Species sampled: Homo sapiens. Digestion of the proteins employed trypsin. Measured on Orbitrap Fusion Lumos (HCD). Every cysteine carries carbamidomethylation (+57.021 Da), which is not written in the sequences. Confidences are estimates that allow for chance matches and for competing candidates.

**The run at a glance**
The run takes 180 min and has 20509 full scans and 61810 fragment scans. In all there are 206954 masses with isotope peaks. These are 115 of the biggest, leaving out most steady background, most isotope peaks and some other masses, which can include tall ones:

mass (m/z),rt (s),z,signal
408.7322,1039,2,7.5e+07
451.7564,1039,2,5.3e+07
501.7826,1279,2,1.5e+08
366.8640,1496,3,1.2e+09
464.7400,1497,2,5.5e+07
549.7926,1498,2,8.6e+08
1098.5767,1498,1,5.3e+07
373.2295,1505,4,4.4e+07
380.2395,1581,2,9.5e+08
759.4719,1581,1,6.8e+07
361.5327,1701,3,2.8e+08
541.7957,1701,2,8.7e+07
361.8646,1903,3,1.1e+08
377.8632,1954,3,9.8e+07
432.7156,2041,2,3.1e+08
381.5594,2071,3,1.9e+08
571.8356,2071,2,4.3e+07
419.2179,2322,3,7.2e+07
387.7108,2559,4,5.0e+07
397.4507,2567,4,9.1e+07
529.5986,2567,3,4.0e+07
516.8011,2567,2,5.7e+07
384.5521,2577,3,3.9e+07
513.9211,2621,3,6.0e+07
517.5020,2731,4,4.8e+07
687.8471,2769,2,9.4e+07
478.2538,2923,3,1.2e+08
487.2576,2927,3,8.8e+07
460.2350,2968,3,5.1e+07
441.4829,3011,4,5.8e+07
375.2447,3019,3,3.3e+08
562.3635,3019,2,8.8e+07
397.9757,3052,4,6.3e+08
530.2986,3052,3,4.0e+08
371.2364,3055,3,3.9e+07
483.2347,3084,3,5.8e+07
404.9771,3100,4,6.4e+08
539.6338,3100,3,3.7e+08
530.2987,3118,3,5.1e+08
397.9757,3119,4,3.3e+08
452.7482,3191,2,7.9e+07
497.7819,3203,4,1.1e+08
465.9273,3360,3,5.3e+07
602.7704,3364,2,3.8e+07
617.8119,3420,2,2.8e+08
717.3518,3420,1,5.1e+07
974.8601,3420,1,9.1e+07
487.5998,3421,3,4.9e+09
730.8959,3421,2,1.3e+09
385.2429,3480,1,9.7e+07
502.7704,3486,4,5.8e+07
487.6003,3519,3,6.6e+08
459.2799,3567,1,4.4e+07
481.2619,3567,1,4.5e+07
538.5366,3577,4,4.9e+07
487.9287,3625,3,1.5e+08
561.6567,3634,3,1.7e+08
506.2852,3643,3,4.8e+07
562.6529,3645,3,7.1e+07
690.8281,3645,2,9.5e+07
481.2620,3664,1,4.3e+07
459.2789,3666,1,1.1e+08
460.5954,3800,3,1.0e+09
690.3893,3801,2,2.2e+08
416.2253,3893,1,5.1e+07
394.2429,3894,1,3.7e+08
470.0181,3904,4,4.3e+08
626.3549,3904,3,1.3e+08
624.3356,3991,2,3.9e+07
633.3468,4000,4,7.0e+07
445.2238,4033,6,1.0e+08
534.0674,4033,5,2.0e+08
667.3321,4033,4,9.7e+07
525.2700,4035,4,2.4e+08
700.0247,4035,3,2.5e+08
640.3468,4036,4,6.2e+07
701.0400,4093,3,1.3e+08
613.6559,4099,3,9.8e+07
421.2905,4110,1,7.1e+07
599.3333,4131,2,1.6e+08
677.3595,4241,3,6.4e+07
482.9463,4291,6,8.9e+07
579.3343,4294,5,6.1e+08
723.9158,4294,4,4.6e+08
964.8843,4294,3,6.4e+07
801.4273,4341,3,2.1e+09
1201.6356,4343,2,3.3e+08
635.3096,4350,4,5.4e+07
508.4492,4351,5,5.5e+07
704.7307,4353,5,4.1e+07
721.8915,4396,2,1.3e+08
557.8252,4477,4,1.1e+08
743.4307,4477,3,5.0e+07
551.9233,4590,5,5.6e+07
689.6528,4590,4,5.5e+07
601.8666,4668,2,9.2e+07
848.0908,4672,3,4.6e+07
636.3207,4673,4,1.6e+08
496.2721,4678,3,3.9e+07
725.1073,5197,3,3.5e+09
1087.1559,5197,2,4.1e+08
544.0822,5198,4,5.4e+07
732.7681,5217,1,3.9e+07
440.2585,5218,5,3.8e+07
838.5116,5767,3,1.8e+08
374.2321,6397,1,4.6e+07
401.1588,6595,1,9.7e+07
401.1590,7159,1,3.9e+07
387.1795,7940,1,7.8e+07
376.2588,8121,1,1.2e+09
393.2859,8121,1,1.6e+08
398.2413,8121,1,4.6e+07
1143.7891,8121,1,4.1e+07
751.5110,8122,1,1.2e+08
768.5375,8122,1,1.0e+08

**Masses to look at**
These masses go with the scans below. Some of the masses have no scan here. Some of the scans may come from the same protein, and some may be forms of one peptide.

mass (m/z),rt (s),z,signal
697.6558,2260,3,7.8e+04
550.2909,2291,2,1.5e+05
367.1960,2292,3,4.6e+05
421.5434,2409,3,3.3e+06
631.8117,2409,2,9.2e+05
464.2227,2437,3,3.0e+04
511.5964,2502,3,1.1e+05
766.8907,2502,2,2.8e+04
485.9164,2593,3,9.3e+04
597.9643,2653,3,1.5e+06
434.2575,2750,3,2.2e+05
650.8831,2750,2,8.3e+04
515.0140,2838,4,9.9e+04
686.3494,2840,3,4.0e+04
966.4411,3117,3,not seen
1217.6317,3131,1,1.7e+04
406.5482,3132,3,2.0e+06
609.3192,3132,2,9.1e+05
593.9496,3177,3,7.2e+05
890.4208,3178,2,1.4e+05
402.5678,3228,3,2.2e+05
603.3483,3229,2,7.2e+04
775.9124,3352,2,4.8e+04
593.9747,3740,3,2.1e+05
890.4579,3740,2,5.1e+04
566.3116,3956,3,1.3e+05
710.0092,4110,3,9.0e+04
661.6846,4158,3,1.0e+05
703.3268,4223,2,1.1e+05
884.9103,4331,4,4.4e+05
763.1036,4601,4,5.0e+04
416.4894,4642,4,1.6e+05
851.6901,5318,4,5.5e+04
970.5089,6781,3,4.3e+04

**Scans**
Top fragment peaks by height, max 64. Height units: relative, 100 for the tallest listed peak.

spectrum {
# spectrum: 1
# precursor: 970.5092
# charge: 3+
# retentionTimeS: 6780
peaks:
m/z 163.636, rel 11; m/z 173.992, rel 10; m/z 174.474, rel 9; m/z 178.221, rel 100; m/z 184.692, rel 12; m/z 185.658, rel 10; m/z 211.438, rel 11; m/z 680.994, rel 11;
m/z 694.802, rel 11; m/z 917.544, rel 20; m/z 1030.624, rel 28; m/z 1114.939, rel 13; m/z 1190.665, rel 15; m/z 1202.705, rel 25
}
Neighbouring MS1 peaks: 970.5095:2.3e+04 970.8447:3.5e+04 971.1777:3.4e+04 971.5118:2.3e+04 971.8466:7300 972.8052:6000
Peak annotations: y7 = 917.544; y8 = 1030.624; y10 = 1202.705
Assignment: AVSDASAGDYGSAIETLVTAISLIK(+114.04)QSK (50%); AVSDASAGDYGSAIETLVTAISLIKQSK(+114.04) (10%)
Localization is not certain.
From: Cleavage and polyadenylation specificity factor subunit 6 (CPSF6, Q16630), if the peptide is right

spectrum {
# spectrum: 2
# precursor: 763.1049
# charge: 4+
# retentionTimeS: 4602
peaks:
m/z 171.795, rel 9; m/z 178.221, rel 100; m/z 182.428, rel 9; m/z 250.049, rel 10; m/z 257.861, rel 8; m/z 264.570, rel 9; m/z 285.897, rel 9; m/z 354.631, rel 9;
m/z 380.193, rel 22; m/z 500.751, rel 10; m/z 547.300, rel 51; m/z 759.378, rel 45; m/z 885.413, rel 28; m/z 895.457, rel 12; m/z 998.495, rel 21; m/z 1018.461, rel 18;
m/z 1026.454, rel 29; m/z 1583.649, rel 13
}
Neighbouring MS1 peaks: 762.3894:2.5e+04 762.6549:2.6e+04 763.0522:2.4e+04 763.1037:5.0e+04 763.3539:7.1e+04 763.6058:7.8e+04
Peak annotations: y4 = 547.300; y6 = 759.378; y6^2 = 380.193; y15^2 = 1026.454; b8 = 885.413; b9 = 998.495
Assignment: KLPDGMDQLPEK(+114.04)WYCSNNPDPQFR (60%)
From: MORC family CW-type zinc finger protein 3 (MORC3, Q14149), if the peptide is right

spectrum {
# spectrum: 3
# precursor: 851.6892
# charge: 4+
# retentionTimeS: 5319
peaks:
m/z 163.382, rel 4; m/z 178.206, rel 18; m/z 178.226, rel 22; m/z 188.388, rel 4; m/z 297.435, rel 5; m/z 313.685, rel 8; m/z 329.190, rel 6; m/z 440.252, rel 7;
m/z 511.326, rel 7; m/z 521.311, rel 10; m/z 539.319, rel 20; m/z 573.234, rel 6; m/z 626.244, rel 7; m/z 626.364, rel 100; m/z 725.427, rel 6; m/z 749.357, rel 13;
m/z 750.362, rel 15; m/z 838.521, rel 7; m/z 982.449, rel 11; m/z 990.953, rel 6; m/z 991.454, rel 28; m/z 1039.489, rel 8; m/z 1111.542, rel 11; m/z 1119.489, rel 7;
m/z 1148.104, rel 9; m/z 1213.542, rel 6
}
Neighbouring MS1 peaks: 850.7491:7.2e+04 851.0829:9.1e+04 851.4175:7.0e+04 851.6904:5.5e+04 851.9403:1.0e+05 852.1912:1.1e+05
Peak annotations: y3 = 329.190; y6 = 626.364; y6^2 = 313.685; y7 = 725.427; y8 = 838.521; b6 = 539.319; b11 = 1111.542; b6-H2O = 521.311; a6 = 511.326; internal-PDSCL = 573.234
Assignment: VGAPTIPDSCLPLGMSQEDNQLK(+114.04)LVPVTPGR (60%)
From: Polyribonucleotide 5'-hydroxyl-kinase Clp1 (CLP1, Q92989), if the peptide is right

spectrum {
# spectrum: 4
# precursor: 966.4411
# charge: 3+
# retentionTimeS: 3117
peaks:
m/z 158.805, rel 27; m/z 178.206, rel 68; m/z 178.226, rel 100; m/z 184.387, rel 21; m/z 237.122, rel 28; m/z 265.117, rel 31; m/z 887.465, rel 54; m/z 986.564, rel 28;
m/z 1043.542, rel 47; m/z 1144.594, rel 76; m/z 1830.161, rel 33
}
Peak annotations: y8 = 887.465; y10 = 1043.542; y11 = 1144.594; b2 = 265.117; a2 = 237.122
Assignment: TYASTEQEQDAEENGVTGVSGPGK(+114.04)EAK with an M+1 precursor (55%)
From: Multidrug resistance-associated protein 1 (ABCC1, P33527), if the peptide is right

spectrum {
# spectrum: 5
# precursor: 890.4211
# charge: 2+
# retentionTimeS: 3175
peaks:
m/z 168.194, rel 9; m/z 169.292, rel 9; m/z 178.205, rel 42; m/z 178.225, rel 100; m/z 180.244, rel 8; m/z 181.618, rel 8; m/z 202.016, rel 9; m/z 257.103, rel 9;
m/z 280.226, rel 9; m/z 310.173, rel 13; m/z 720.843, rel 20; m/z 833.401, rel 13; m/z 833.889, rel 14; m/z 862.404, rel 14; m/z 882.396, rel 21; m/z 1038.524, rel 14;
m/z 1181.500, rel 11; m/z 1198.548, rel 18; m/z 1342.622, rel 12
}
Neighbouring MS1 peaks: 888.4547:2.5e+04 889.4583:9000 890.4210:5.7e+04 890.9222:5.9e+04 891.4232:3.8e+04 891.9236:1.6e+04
Peak annotations: y2 = 310.173; y8 = 1038.524; y9 = 1198.548; y10^2 = 720.843; b10 = 1342.622
Assignment: (-17.03)-QLDK(+114.04)CSIERDQYK (90%)
From: MORC family CW-type zinc finger protein 3 (MORC3, Q14149)

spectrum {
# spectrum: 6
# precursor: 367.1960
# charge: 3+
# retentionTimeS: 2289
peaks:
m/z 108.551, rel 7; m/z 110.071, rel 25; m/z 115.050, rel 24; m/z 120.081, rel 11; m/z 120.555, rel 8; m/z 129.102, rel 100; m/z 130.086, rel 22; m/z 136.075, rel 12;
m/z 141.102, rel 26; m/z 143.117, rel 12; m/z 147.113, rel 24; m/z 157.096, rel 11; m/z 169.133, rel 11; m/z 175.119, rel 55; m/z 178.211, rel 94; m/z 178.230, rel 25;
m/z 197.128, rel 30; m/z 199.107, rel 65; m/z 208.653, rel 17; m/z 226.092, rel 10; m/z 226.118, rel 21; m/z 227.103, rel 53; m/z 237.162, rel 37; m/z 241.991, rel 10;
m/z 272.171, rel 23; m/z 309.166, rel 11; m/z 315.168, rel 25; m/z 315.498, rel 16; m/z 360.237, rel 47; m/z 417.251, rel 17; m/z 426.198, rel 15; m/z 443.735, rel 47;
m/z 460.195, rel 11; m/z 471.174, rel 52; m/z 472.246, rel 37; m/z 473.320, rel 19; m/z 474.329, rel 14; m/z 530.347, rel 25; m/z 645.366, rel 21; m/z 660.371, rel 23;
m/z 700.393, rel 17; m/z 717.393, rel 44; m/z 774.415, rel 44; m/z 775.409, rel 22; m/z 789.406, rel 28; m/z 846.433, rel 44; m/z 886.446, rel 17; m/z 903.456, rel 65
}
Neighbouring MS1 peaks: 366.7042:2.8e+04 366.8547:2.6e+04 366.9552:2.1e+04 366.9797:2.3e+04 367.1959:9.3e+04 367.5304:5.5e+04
Peak annotations: y1 = 175.119; y2 = 417.251; y3 = 530.347; y4 = 645.366; y5 = 774.415; y6 = 903.456; b2 = 197.128; a2 = 169.133
Assignment: VPEEDLK(+114.04)R (99%)
From: T-complex protein 1 subunit eta (CCT7, Q99832)

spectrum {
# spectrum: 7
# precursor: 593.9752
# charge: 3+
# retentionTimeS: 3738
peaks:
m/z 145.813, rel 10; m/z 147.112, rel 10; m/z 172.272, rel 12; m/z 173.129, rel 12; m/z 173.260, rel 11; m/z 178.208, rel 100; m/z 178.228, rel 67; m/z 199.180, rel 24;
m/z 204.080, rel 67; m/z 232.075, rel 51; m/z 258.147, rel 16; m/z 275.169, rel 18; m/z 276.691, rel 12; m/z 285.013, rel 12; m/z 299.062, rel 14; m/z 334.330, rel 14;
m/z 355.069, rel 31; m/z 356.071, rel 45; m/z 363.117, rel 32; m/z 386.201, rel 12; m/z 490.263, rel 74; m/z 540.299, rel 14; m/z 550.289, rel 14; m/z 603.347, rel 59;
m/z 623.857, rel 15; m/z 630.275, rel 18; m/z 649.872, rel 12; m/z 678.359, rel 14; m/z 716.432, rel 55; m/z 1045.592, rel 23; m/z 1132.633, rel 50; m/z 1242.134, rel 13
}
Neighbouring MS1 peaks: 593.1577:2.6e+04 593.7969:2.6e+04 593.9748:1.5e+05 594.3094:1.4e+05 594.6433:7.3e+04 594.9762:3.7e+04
Peak annotations: y1 = 147.112; y2 = 275.169; y4 = 490.263; y5 = 603.347; y6 = 716.432; y8 = 1045.592; y9 = 1132.633; b2 = 232.075; b3 = 363.117; y2-NH3 = 258.147; y3-NH3 = 386.201; y11-H2O^2 = 649.872; b6-H2O = 630.275; a2 = 204.080
Assignment: CAMTALSSK(+114.04)LISQQK (99%)
From: T-complex protein 1 subunit eta (CCT7, Q99832)

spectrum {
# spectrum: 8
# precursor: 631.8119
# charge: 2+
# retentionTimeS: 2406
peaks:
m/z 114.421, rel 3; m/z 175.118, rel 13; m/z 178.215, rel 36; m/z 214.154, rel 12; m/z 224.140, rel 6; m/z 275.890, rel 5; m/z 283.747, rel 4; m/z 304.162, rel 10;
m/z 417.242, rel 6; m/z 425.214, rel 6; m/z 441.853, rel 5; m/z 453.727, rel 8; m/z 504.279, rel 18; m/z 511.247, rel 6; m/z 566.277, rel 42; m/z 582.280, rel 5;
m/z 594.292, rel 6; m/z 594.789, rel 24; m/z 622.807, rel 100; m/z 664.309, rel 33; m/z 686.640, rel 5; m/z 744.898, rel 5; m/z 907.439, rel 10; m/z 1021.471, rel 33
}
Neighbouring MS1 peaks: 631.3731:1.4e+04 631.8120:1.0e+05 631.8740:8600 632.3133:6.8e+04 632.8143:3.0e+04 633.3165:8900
Peak annotations: y1 = 175.118; y2 = 304.162; y3 = 417.242; y4 = 504.279; y5 = 664.309; y6^2 = 453.727; y7 = 1021.471; y7^2 = 511.247; b2-H2O = 224.140; b4-NH3 = 582.280; a2 = 214.154; p-H2O^2 = 622.807
Assignment: QLDK(+114.04)CSIER (99%)
From: MORC family CW-type zinc finger protein 3 (MORC3, Q14149)

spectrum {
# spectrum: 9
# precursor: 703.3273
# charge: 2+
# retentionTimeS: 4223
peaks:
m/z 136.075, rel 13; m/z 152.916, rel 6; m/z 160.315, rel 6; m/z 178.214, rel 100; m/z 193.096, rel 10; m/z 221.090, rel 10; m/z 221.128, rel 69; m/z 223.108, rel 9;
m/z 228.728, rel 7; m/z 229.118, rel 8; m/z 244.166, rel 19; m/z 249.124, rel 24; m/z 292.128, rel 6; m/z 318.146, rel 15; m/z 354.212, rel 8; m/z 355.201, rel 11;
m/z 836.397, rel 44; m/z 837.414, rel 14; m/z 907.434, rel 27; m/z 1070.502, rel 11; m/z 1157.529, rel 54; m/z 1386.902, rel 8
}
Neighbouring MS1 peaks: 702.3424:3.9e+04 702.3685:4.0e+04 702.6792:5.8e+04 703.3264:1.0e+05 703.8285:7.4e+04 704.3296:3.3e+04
Peak annotations: y2 = 244.166; y7 = 836.397; y8 = 907.434; y9 = 1070.502; y10 = 1157.529; b2 = 249.124; y3-H2O = 354.212; y3-NH3 = 355.201; b3-H2O = 318.146; a2 = 221.128; internal-YAG = 292.128; Imm-Y = 136.075
Assignment: TFSYAGFEMQPK (90%)
From: T-complex protein 1 subunit eta (CCT7, Q99832)

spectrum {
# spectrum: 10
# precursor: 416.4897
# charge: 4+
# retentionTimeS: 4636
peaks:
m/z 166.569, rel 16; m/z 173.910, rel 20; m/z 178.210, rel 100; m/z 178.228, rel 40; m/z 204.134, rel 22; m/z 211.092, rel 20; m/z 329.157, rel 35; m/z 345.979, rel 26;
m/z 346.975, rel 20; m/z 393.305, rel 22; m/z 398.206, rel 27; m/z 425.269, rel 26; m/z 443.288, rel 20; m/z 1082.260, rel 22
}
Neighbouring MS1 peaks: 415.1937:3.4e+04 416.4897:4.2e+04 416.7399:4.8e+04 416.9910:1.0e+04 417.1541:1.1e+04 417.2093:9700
Peak annotations: nothing assigned
Assignment: not identified

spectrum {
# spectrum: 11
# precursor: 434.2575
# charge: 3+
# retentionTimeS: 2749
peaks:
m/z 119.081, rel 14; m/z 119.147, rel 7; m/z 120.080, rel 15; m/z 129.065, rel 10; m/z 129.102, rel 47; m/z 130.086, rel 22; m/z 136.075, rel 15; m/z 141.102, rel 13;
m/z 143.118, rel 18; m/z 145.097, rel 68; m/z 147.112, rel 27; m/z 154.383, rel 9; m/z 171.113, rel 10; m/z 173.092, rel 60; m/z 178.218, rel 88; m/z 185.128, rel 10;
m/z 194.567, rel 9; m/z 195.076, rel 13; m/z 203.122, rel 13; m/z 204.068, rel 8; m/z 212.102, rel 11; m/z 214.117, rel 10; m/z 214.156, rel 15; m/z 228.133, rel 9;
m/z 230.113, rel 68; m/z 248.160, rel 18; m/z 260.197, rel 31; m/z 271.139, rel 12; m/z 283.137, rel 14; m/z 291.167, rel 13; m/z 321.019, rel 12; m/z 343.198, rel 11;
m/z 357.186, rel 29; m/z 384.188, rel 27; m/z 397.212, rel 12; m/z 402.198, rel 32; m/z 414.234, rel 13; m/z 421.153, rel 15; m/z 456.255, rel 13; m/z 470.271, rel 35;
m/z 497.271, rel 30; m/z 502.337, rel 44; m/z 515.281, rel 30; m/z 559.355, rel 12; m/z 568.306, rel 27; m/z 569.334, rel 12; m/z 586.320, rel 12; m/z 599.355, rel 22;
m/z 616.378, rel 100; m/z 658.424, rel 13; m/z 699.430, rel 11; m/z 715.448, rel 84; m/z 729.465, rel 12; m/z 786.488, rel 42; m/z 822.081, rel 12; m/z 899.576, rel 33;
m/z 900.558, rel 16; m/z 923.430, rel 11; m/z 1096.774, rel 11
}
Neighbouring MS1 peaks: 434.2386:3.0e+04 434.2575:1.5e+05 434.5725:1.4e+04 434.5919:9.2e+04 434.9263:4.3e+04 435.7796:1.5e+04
Peak annotations: y1 = 147.112; y2 = 260.197; y3 = 502.337; y4 = 616.378; y5 = 715.448; y6 = 786.488; y7 = 899.576; b2 = 173.092; b4 = 402.198; b5 = 515.281; b6 = 586.320; y1-H2O = 129.102; y1-NH3 = 130.086; y4-NH3 = 599.355; b4-H2O = 384.188; b5-H2O = 497.271; b6-H2O = 568.306; a2 = 145.097; internal-AV-CO = 143.118; internal-AV = 171.113; internal-LA = 185.128; internal-TQ-H2O = 212.102; internal-VN = 214.117; internal-TQ = 230.113; internal-TQL = 343.198; internal-NK(+114.04) = 357.186; internal-ATQL = 414.234; internal-VNK(+114.04) = 456.255; internal-NK(+114.04)I = 470.271
Assignment: TATQLAVNK(+114.04)IK (99%)
From: T-complex protein 1 subunit eta (CCT7, Q99832)

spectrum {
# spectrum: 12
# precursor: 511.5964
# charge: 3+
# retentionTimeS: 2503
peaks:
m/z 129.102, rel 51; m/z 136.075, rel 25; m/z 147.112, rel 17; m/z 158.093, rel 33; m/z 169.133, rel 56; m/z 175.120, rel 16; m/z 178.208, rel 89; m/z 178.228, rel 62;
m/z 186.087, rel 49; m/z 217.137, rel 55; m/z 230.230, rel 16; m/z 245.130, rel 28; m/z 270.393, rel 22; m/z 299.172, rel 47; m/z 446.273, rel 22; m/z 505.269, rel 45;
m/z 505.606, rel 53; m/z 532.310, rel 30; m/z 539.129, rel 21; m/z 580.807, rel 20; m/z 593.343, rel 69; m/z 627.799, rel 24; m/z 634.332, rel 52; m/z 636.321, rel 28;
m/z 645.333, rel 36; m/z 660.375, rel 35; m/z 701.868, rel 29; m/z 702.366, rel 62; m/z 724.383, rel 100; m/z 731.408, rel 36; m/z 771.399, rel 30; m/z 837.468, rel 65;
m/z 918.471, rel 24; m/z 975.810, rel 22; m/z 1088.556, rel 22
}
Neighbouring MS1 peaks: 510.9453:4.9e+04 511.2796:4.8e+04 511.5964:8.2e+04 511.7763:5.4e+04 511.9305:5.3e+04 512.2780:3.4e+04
Peak annotations: y1 = 147.112; y5 = 532.310; y6 = 660.375; y7 = 731.408; y9 = 1088.556; b2 = 245.130; y1-H2O = 129.102; y11-NH3^2 = 636.321; a2 = 217.137
Assignment: LMEADK(+114.04)AQTGQVK (99%)
From: Multidrug resistance-associated protein 1 (ABCC1, P33527)

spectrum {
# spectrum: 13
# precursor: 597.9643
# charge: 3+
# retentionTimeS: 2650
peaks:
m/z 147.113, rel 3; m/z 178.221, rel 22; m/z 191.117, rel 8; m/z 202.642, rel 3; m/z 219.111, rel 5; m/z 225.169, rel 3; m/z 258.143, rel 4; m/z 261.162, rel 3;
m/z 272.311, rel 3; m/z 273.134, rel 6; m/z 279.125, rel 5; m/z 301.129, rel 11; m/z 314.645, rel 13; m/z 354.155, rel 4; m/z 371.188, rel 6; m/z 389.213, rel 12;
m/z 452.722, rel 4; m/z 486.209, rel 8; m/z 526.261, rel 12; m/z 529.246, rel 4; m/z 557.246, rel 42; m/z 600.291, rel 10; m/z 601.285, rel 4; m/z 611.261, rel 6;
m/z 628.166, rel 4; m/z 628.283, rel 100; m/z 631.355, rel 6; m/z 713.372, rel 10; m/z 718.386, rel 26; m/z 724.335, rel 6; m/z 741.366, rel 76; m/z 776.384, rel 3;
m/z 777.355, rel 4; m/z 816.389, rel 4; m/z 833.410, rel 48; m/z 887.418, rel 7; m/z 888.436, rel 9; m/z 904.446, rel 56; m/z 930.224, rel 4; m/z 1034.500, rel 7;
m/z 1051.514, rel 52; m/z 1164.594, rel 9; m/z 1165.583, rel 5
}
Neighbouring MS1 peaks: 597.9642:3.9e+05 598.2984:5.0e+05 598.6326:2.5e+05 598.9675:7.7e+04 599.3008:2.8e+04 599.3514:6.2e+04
Peak annotations: nothing assigned
Assignment: no reliable match

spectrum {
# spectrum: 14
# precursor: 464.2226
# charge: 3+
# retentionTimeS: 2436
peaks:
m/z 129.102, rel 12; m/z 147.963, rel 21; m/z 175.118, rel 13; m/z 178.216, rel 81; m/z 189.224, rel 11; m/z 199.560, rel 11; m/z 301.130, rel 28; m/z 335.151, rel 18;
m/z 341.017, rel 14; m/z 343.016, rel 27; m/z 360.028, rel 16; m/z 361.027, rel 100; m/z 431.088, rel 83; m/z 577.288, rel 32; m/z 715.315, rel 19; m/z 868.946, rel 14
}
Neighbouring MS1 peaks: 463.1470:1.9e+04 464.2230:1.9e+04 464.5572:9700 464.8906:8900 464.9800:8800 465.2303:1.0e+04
Peak annotations: y1 = 175.118; y2 = 335.151; y3 = 577.288; b2 = 301.130
Assignment: YHIGDEVK(+114.04)CR (99%)
From: Protein RRP5 homolog (PDCD11, Q14690)

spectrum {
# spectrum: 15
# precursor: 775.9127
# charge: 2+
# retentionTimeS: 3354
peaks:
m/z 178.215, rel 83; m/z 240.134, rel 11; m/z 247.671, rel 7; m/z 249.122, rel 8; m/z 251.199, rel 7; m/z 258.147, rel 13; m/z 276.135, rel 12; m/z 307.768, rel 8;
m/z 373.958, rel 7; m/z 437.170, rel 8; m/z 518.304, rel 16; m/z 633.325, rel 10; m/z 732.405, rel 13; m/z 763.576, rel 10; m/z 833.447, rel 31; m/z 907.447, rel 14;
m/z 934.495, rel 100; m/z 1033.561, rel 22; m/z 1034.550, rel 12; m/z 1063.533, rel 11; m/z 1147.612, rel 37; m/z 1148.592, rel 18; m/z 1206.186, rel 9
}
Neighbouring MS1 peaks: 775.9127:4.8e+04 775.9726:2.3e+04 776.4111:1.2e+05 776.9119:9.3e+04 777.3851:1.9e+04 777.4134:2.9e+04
Peak annotations: y8 = 907.447; y10 = 1063.533; b3 = 276.135
Assignment: GFALVGVGSEASSK(+114.04)K (55%); GFALVGVGSEASSKK(+114.04) (5%)
Localization is not certain.
From: Cleavage and polyadenylation specificity factor subunit 6 (CPSF6, Q16630), if the peptide is right

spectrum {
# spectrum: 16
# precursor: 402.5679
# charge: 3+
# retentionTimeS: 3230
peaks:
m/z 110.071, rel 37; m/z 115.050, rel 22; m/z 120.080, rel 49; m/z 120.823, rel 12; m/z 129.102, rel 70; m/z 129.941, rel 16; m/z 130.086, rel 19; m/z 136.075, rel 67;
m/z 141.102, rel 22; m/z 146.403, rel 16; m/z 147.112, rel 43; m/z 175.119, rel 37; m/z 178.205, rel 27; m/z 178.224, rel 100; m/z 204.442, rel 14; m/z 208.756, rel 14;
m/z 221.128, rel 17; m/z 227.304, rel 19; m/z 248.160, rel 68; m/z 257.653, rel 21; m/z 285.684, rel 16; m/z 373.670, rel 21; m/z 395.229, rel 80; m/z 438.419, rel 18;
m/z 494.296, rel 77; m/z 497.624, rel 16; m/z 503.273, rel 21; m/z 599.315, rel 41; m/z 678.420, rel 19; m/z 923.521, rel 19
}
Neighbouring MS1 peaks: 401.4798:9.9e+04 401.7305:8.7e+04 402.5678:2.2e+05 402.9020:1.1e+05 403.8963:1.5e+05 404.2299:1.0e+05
Peak annotations: y1 = 147.112; y2 = 248.160; y3 = 395.229; y4 = 494.296; y6 = 678.420; b5 = 599.315; y1-H2O = 129.102; y1-NH3 = 130.086; Imm-F = 120.080
Assignment: LGK(+114.04)DAIVFTK (98%)
From: MORC family CW-type zinc finger protein 3 (MORC3, Q14149) (or a close relative)

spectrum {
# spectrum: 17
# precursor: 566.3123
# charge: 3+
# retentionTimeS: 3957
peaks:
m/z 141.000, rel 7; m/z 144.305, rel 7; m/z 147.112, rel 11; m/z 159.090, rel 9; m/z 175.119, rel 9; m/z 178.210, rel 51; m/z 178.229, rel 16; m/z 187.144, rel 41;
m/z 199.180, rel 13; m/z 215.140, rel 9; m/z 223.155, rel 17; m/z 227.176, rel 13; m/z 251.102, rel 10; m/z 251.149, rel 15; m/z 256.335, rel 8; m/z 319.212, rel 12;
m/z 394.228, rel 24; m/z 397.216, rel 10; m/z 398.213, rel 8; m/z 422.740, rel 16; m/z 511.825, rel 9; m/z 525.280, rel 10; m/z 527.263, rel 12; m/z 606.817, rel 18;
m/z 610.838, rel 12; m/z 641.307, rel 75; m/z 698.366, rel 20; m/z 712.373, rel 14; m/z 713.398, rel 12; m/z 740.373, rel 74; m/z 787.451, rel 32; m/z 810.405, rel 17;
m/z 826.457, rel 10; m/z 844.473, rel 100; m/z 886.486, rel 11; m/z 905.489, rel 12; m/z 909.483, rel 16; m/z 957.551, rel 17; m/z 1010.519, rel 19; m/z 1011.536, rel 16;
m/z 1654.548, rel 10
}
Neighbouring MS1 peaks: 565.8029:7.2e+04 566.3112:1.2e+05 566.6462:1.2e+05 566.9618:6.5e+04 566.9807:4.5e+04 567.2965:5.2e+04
Peak annotations: y1 = 147.112; y6 = 787.451; y6^2 = 394.228; y7 = 844.473; y7^2 = 422.740; y8 = 957.551; b2 = 251.149; b3 = 398.213; b4 = 527.263; b5 = 641.307; b6 = 740.373; a2 = 223.155; a6 = 712.373
Assignment: HIFENVIGPK(+114.04)GMLK (80%); HIFENVIGPKGMLK(+114.04) (20%)
Localization is not certain.
From: Multidrug resistance-associated protein 1 (ABCC1, P33527)

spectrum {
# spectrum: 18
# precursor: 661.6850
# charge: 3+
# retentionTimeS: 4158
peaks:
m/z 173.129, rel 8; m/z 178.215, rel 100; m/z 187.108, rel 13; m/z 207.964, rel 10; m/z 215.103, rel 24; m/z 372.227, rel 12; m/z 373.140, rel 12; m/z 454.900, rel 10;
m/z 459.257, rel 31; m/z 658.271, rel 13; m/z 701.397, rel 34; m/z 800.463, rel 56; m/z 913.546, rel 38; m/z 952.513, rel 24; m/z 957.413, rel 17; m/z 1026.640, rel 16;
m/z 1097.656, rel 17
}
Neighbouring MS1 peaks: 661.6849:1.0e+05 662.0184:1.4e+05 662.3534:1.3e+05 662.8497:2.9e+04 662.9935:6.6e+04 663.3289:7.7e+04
Peak annotations: y3 = 372.227; y4 = 459.257; y5 = 701.397; y6 = 800.463; y7 = 913.546; y8 = 1026.640; y9 = 1097.656; b2 = 215.103; b6 = 658.271; b9 = 957.413; a2 = 187.108
Assignment: VDANEEVEALIVK(+114.04)SPQK (99%)
From: Multidrug resistance-associated protein 1 (ABCC1, P33527)

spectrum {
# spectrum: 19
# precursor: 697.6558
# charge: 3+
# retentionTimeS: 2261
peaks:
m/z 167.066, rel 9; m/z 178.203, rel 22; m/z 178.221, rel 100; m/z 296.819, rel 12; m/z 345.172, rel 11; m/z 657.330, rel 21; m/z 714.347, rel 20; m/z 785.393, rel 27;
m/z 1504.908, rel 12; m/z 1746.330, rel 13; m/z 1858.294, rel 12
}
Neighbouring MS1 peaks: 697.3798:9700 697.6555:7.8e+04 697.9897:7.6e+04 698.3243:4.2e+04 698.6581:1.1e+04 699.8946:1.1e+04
Peak annotations: y7 = 657.330; y8 = 714.347; y9 = 785.393
Assignment: TTQSGQMSGEGK(+114.04)AGPPGGSSR (60%)
From: Cleavage and polyadenylation specificity factor subunit 6 (CPSF6, Q16630), if the peptide is right

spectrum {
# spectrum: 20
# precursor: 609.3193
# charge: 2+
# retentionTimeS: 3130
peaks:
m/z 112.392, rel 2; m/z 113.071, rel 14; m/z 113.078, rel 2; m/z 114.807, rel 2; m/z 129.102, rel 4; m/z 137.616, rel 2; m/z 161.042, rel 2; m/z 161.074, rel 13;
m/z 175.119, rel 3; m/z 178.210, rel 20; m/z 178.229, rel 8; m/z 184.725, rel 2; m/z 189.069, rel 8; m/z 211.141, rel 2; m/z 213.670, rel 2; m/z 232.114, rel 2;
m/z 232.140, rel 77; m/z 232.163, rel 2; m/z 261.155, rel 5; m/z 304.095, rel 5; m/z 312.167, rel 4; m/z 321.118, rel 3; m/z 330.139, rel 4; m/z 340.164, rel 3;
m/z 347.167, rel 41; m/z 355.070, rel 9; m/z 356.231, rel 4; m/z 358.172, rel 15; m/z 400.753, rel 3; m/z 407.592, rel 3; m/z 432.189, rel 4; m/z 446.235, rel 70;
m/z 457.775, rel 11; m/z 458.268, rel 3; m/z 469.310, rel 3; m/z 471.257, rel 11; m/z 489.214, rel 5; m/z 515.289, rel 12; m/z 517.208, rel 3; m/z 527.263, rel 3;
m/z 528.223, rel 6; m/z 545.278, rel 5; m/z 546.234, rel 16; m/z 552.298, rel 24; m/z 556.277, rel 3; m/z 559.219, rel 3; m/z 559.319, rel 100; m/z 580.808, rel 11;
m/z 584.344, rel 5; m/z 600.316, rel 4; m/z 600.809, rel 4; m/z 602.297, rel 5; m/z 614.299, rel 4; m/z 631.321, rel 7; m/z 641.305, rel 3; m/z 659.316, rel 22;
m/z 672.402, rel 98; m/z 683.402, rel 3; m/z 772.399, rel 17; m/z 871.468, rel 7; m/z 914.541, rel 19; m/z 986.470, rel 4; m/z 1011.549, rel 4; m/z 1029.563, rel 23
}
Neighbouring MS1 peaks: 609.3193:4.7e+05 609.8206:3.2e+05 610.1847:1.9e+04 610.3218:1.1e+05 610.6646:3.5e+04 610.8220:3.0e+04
Peak annotations: y1 = 175.119; y2 = 232.140; y3 = 347.167; y4 = 446.235; y5 = 559.319; y6 = 672.402; y7 = 914.541; y7^2 = 457.775; y8 = 1029.563; y8^2 = 515.289; y9^2 = 580.808; b2 = 189.069; b3 = 304.095; b4 = 546.234; b5 = 659.316; b6 = 772.399; b7 = 871.468; y3-NH3 = 330.139; y8-H2O = 1011.549; b4-H2O = 528.223; b5-H2O = 641.305; a2 = 161.074; a5 = 631.321; p-H2O^2 = 600.316; p-NH3^2 = 600.809; internal-K(+114.04)L = 356.231; internal-DK(+114.04) = 358.172; internal-K(+114.04)LI = 469.310; internal-DK(+114.04)L = 471.257; internal-MDK(+114.04) = 489.214; internal-MDK(+114.04)L = 602.297
Assignment: GMDK(+114.04)LIVDGR (99%)
From: T-complex protein 1 subunit eta (CCT7, Q99832)

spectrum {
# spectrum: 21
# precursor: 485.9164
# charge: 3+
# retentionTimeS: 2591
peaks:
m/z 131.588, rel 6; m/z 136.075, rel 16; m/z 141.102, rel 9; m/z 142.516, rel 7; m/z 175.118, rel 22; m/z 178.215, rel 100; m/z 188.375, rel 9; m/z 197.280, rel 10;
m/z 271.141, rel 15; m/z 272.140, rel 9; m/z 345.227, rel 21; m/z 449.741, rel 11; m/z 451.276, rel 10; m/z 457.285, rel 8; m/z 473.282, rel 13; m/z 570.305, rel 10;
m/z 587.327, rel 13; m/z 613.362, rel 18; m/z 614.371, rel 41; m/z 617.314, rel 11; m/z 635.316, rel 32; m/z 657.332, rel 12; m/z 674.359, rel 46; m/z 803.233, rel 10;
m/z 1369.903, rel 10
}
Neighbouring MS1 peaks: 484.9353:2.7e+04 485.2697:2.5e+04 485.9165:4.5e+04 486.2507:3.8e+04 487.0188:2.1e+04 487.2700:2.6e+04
Peak annotations: y1 = 175.118; y3 = 345.227; y4 = 473.282; y5 = 587.327; y6 = 674.359; b5 = 635.316; y5-NH3 = 570.305; y6-NH3 = 657.332; b5-H2O = 617.314; Imm-Y = 136.075
Assignment: K(+114.04)AGTYFSNQAVR (99%)
From: Protein RRP5 homolog (PDCD11, Q14690)

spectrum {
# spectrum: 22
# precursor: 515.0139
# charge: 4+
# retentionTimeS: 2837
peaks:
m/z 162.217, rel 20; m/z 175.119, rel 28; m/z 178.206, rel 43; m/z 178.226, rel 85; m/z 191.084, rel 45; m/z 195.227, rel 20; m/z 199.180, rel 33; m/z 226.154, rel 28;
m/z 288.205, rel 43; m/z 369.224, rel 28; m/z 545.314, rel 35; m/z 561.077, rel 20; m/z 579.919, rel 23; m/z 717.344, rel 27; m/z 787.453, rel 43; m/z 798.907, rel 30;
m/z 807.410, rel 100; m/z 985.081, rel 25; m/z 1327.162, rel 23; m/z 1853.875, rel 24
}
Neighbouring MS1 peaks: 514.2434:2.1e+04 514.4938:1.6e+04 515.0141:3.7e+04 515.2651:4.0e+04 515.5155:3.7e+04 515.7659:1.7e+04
Peak annotations: y1 = 175.119; y2 = 288.205; y4 = 545.314; y5 = 787.453; y12^2 = 807.410; y12-NH3^2 = 798.907; a2 = 191.084; internal-PK = 226.154
Assignment: MSPKPELTEEQK(+114.04)QEIR (85%)
From: Centrin-2 (CETN2, P41208)

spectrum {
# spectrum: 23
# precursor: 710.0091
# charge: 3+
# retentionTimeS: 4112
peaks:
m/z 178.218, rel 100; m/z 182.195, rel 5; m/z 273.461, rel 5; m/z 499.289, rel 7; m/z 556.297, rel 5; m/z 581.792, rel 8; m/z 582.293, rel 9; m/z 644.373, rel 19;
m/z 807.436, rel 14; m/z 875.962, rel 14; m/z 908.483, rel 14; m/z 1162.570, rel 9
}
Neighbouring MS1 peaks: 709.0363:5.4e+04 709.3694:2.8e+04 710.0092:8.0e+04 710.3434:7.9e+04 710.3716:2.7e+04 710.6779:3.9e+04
Peak annotations: y6 = 644.373; y7 = 807.436; y8 = 908.483; y4-NH3 = 499.289
Assignment: NK(+114.04)YFFGEGYTYGAQLQK (60%)
From: RNA demethylase ALKBH5 (ALKBH5, Q6P6C2), if the peptide is right

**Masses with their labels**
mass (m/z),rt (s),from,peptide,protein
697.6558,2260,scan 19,TTQSGQMSGEGK(+114.04)AGPPGGSSR (uncertain),"CPSF6, if the peptide is right"
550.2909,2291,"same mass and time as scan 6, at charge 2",VPEEDLK(+114.04)R,CCT7
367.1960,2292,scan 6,VPEEDLK(+114.04)R,CCT7
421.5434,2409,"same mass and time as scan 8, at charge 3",QLDK(+114.04)CSIER,MORC3
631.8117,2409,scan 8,QLDK(+114.04)CSIER,MORC3
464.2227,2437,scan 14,YHIGDEVK(+114.04)CR,PDCD11
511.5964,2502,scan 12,LMEADK(+114.04)AQTGQVK,ABCC1
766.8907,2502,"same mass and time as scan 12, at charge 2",LMEADK(+114.04)AQTGQVK,ABCC1
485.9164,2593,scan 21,K(+114.04)AGTYFSNQAVR,PDCD11
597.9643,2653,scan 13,unlabelled,-
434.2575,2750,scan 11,TATQLAVNK(+114.04)IK,CCT7
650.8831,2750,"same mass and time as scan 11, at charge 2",TATQLAVNK(+114.04)IK,CCT7
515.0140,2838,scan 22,MSPKPELTEEQK(+114.04)QEIR,CETN2
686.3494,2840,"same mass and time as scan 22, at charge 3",MSPKPELTEEQK(+114.04)QEIR,CETN2
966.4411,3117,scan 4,TYASTEQEQDAEENGVTGVSGPGK(+114.04)EAK with an M+1 precursor (uncertain),"ABCC1, if the peptide is right"
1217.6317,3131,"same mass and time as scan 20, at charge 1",GMDK(+114.04)LIVDGR,CCT7
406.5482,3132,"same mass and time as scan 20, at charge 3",GMDK(+114.04)LIVDGR,CCT7
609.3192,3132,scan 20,GMDK(+114.04)LIVDGR,CCT7
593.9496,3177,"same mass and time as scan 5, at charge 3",(-17.03)-QLDK(+114.04)CSIERDQYK,MORC3
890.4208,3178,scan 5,(-17.03)-QLDK(+114.04)CSIERDQYK,MORC3
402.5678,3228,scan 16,LGK(+114.04)DAIVFTK,MORC3 (or a close relative)
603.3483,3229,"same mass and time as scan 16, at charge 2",LGK(+114.04)DAIVFTK,MORC3 (or a close relative)
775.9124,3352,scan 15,GFALVGVGSEASSK(+114.04)K (uncertain),"CPSF6, if the peptide is right"
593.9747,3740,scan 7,CAMTALSSK(+114.04)LISQQK,CCT7
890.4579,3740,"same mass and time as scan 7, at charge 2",CAMTALSSK(+114.04)LISQQK,CCT7
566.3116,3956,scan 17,HIFENVIGPK(+114.04)GMLK (site uncertain),ABCC1
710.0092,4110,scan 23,NK(+114.04)YFFGEGYTYGAQLQK (uncertain),"ALKBH5, if the peptide is right"
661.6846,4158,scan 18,VDANEEVEALIVK(+114.04)SPQK,ABCC1
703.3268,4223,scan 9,TFSYAGFEMQPK,CCT7
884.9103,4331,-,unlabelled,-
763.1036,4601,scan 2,KLPDGMDQLPEK(+114.04)WYCSNNPDPQFR (uncertain),"MORC3, if the peptide is right"
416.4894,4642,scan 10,unlabelled,-
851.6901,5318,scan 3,VGAPTIPDSCLPLGMSQEDNQLK(+114.04)LVPVTPGR (uncertain),"CLP1, if the peptide is right"
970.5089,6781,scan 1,AVSDASAGDYGSAIETLVTAISLIK(+114.04)QSK (uncertain),"CPSF6, if the peptide is right"

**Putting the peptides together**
- Scans 5, 8 and 16: 3 peptides of MORC family CW-type zinc finger protein 3 (MORC3, Q14149). These scans cover residues 111-120 and 822-834 of its 939 residues. 1 of the peptides could also come from a close relative. Scan 2 may belong here too.
- Scans 6, 7, 9, 11 and 20: 5 peptides of T-complex protein 1 subunit eta (CCT7, Q99832). These scans cover residues 44-53, 127-137, 158-172, 219-230 and 314-321 of its 543 residues.
- Scans 12, 17 and 18: 3 peptides of Multidrug resistance-associated protein 1 (ABCC1, P33527). These scans cover residues 291-307, 805-818 and 947-959 of its 1531 residues. Scan 4 may belong here too.
- Scans 14 and 21: 2 peptides of Protein RRP5 homolog (PDCD11, Q14690). These scans cover residues 317-328 and 497-506 of its 1871 residues.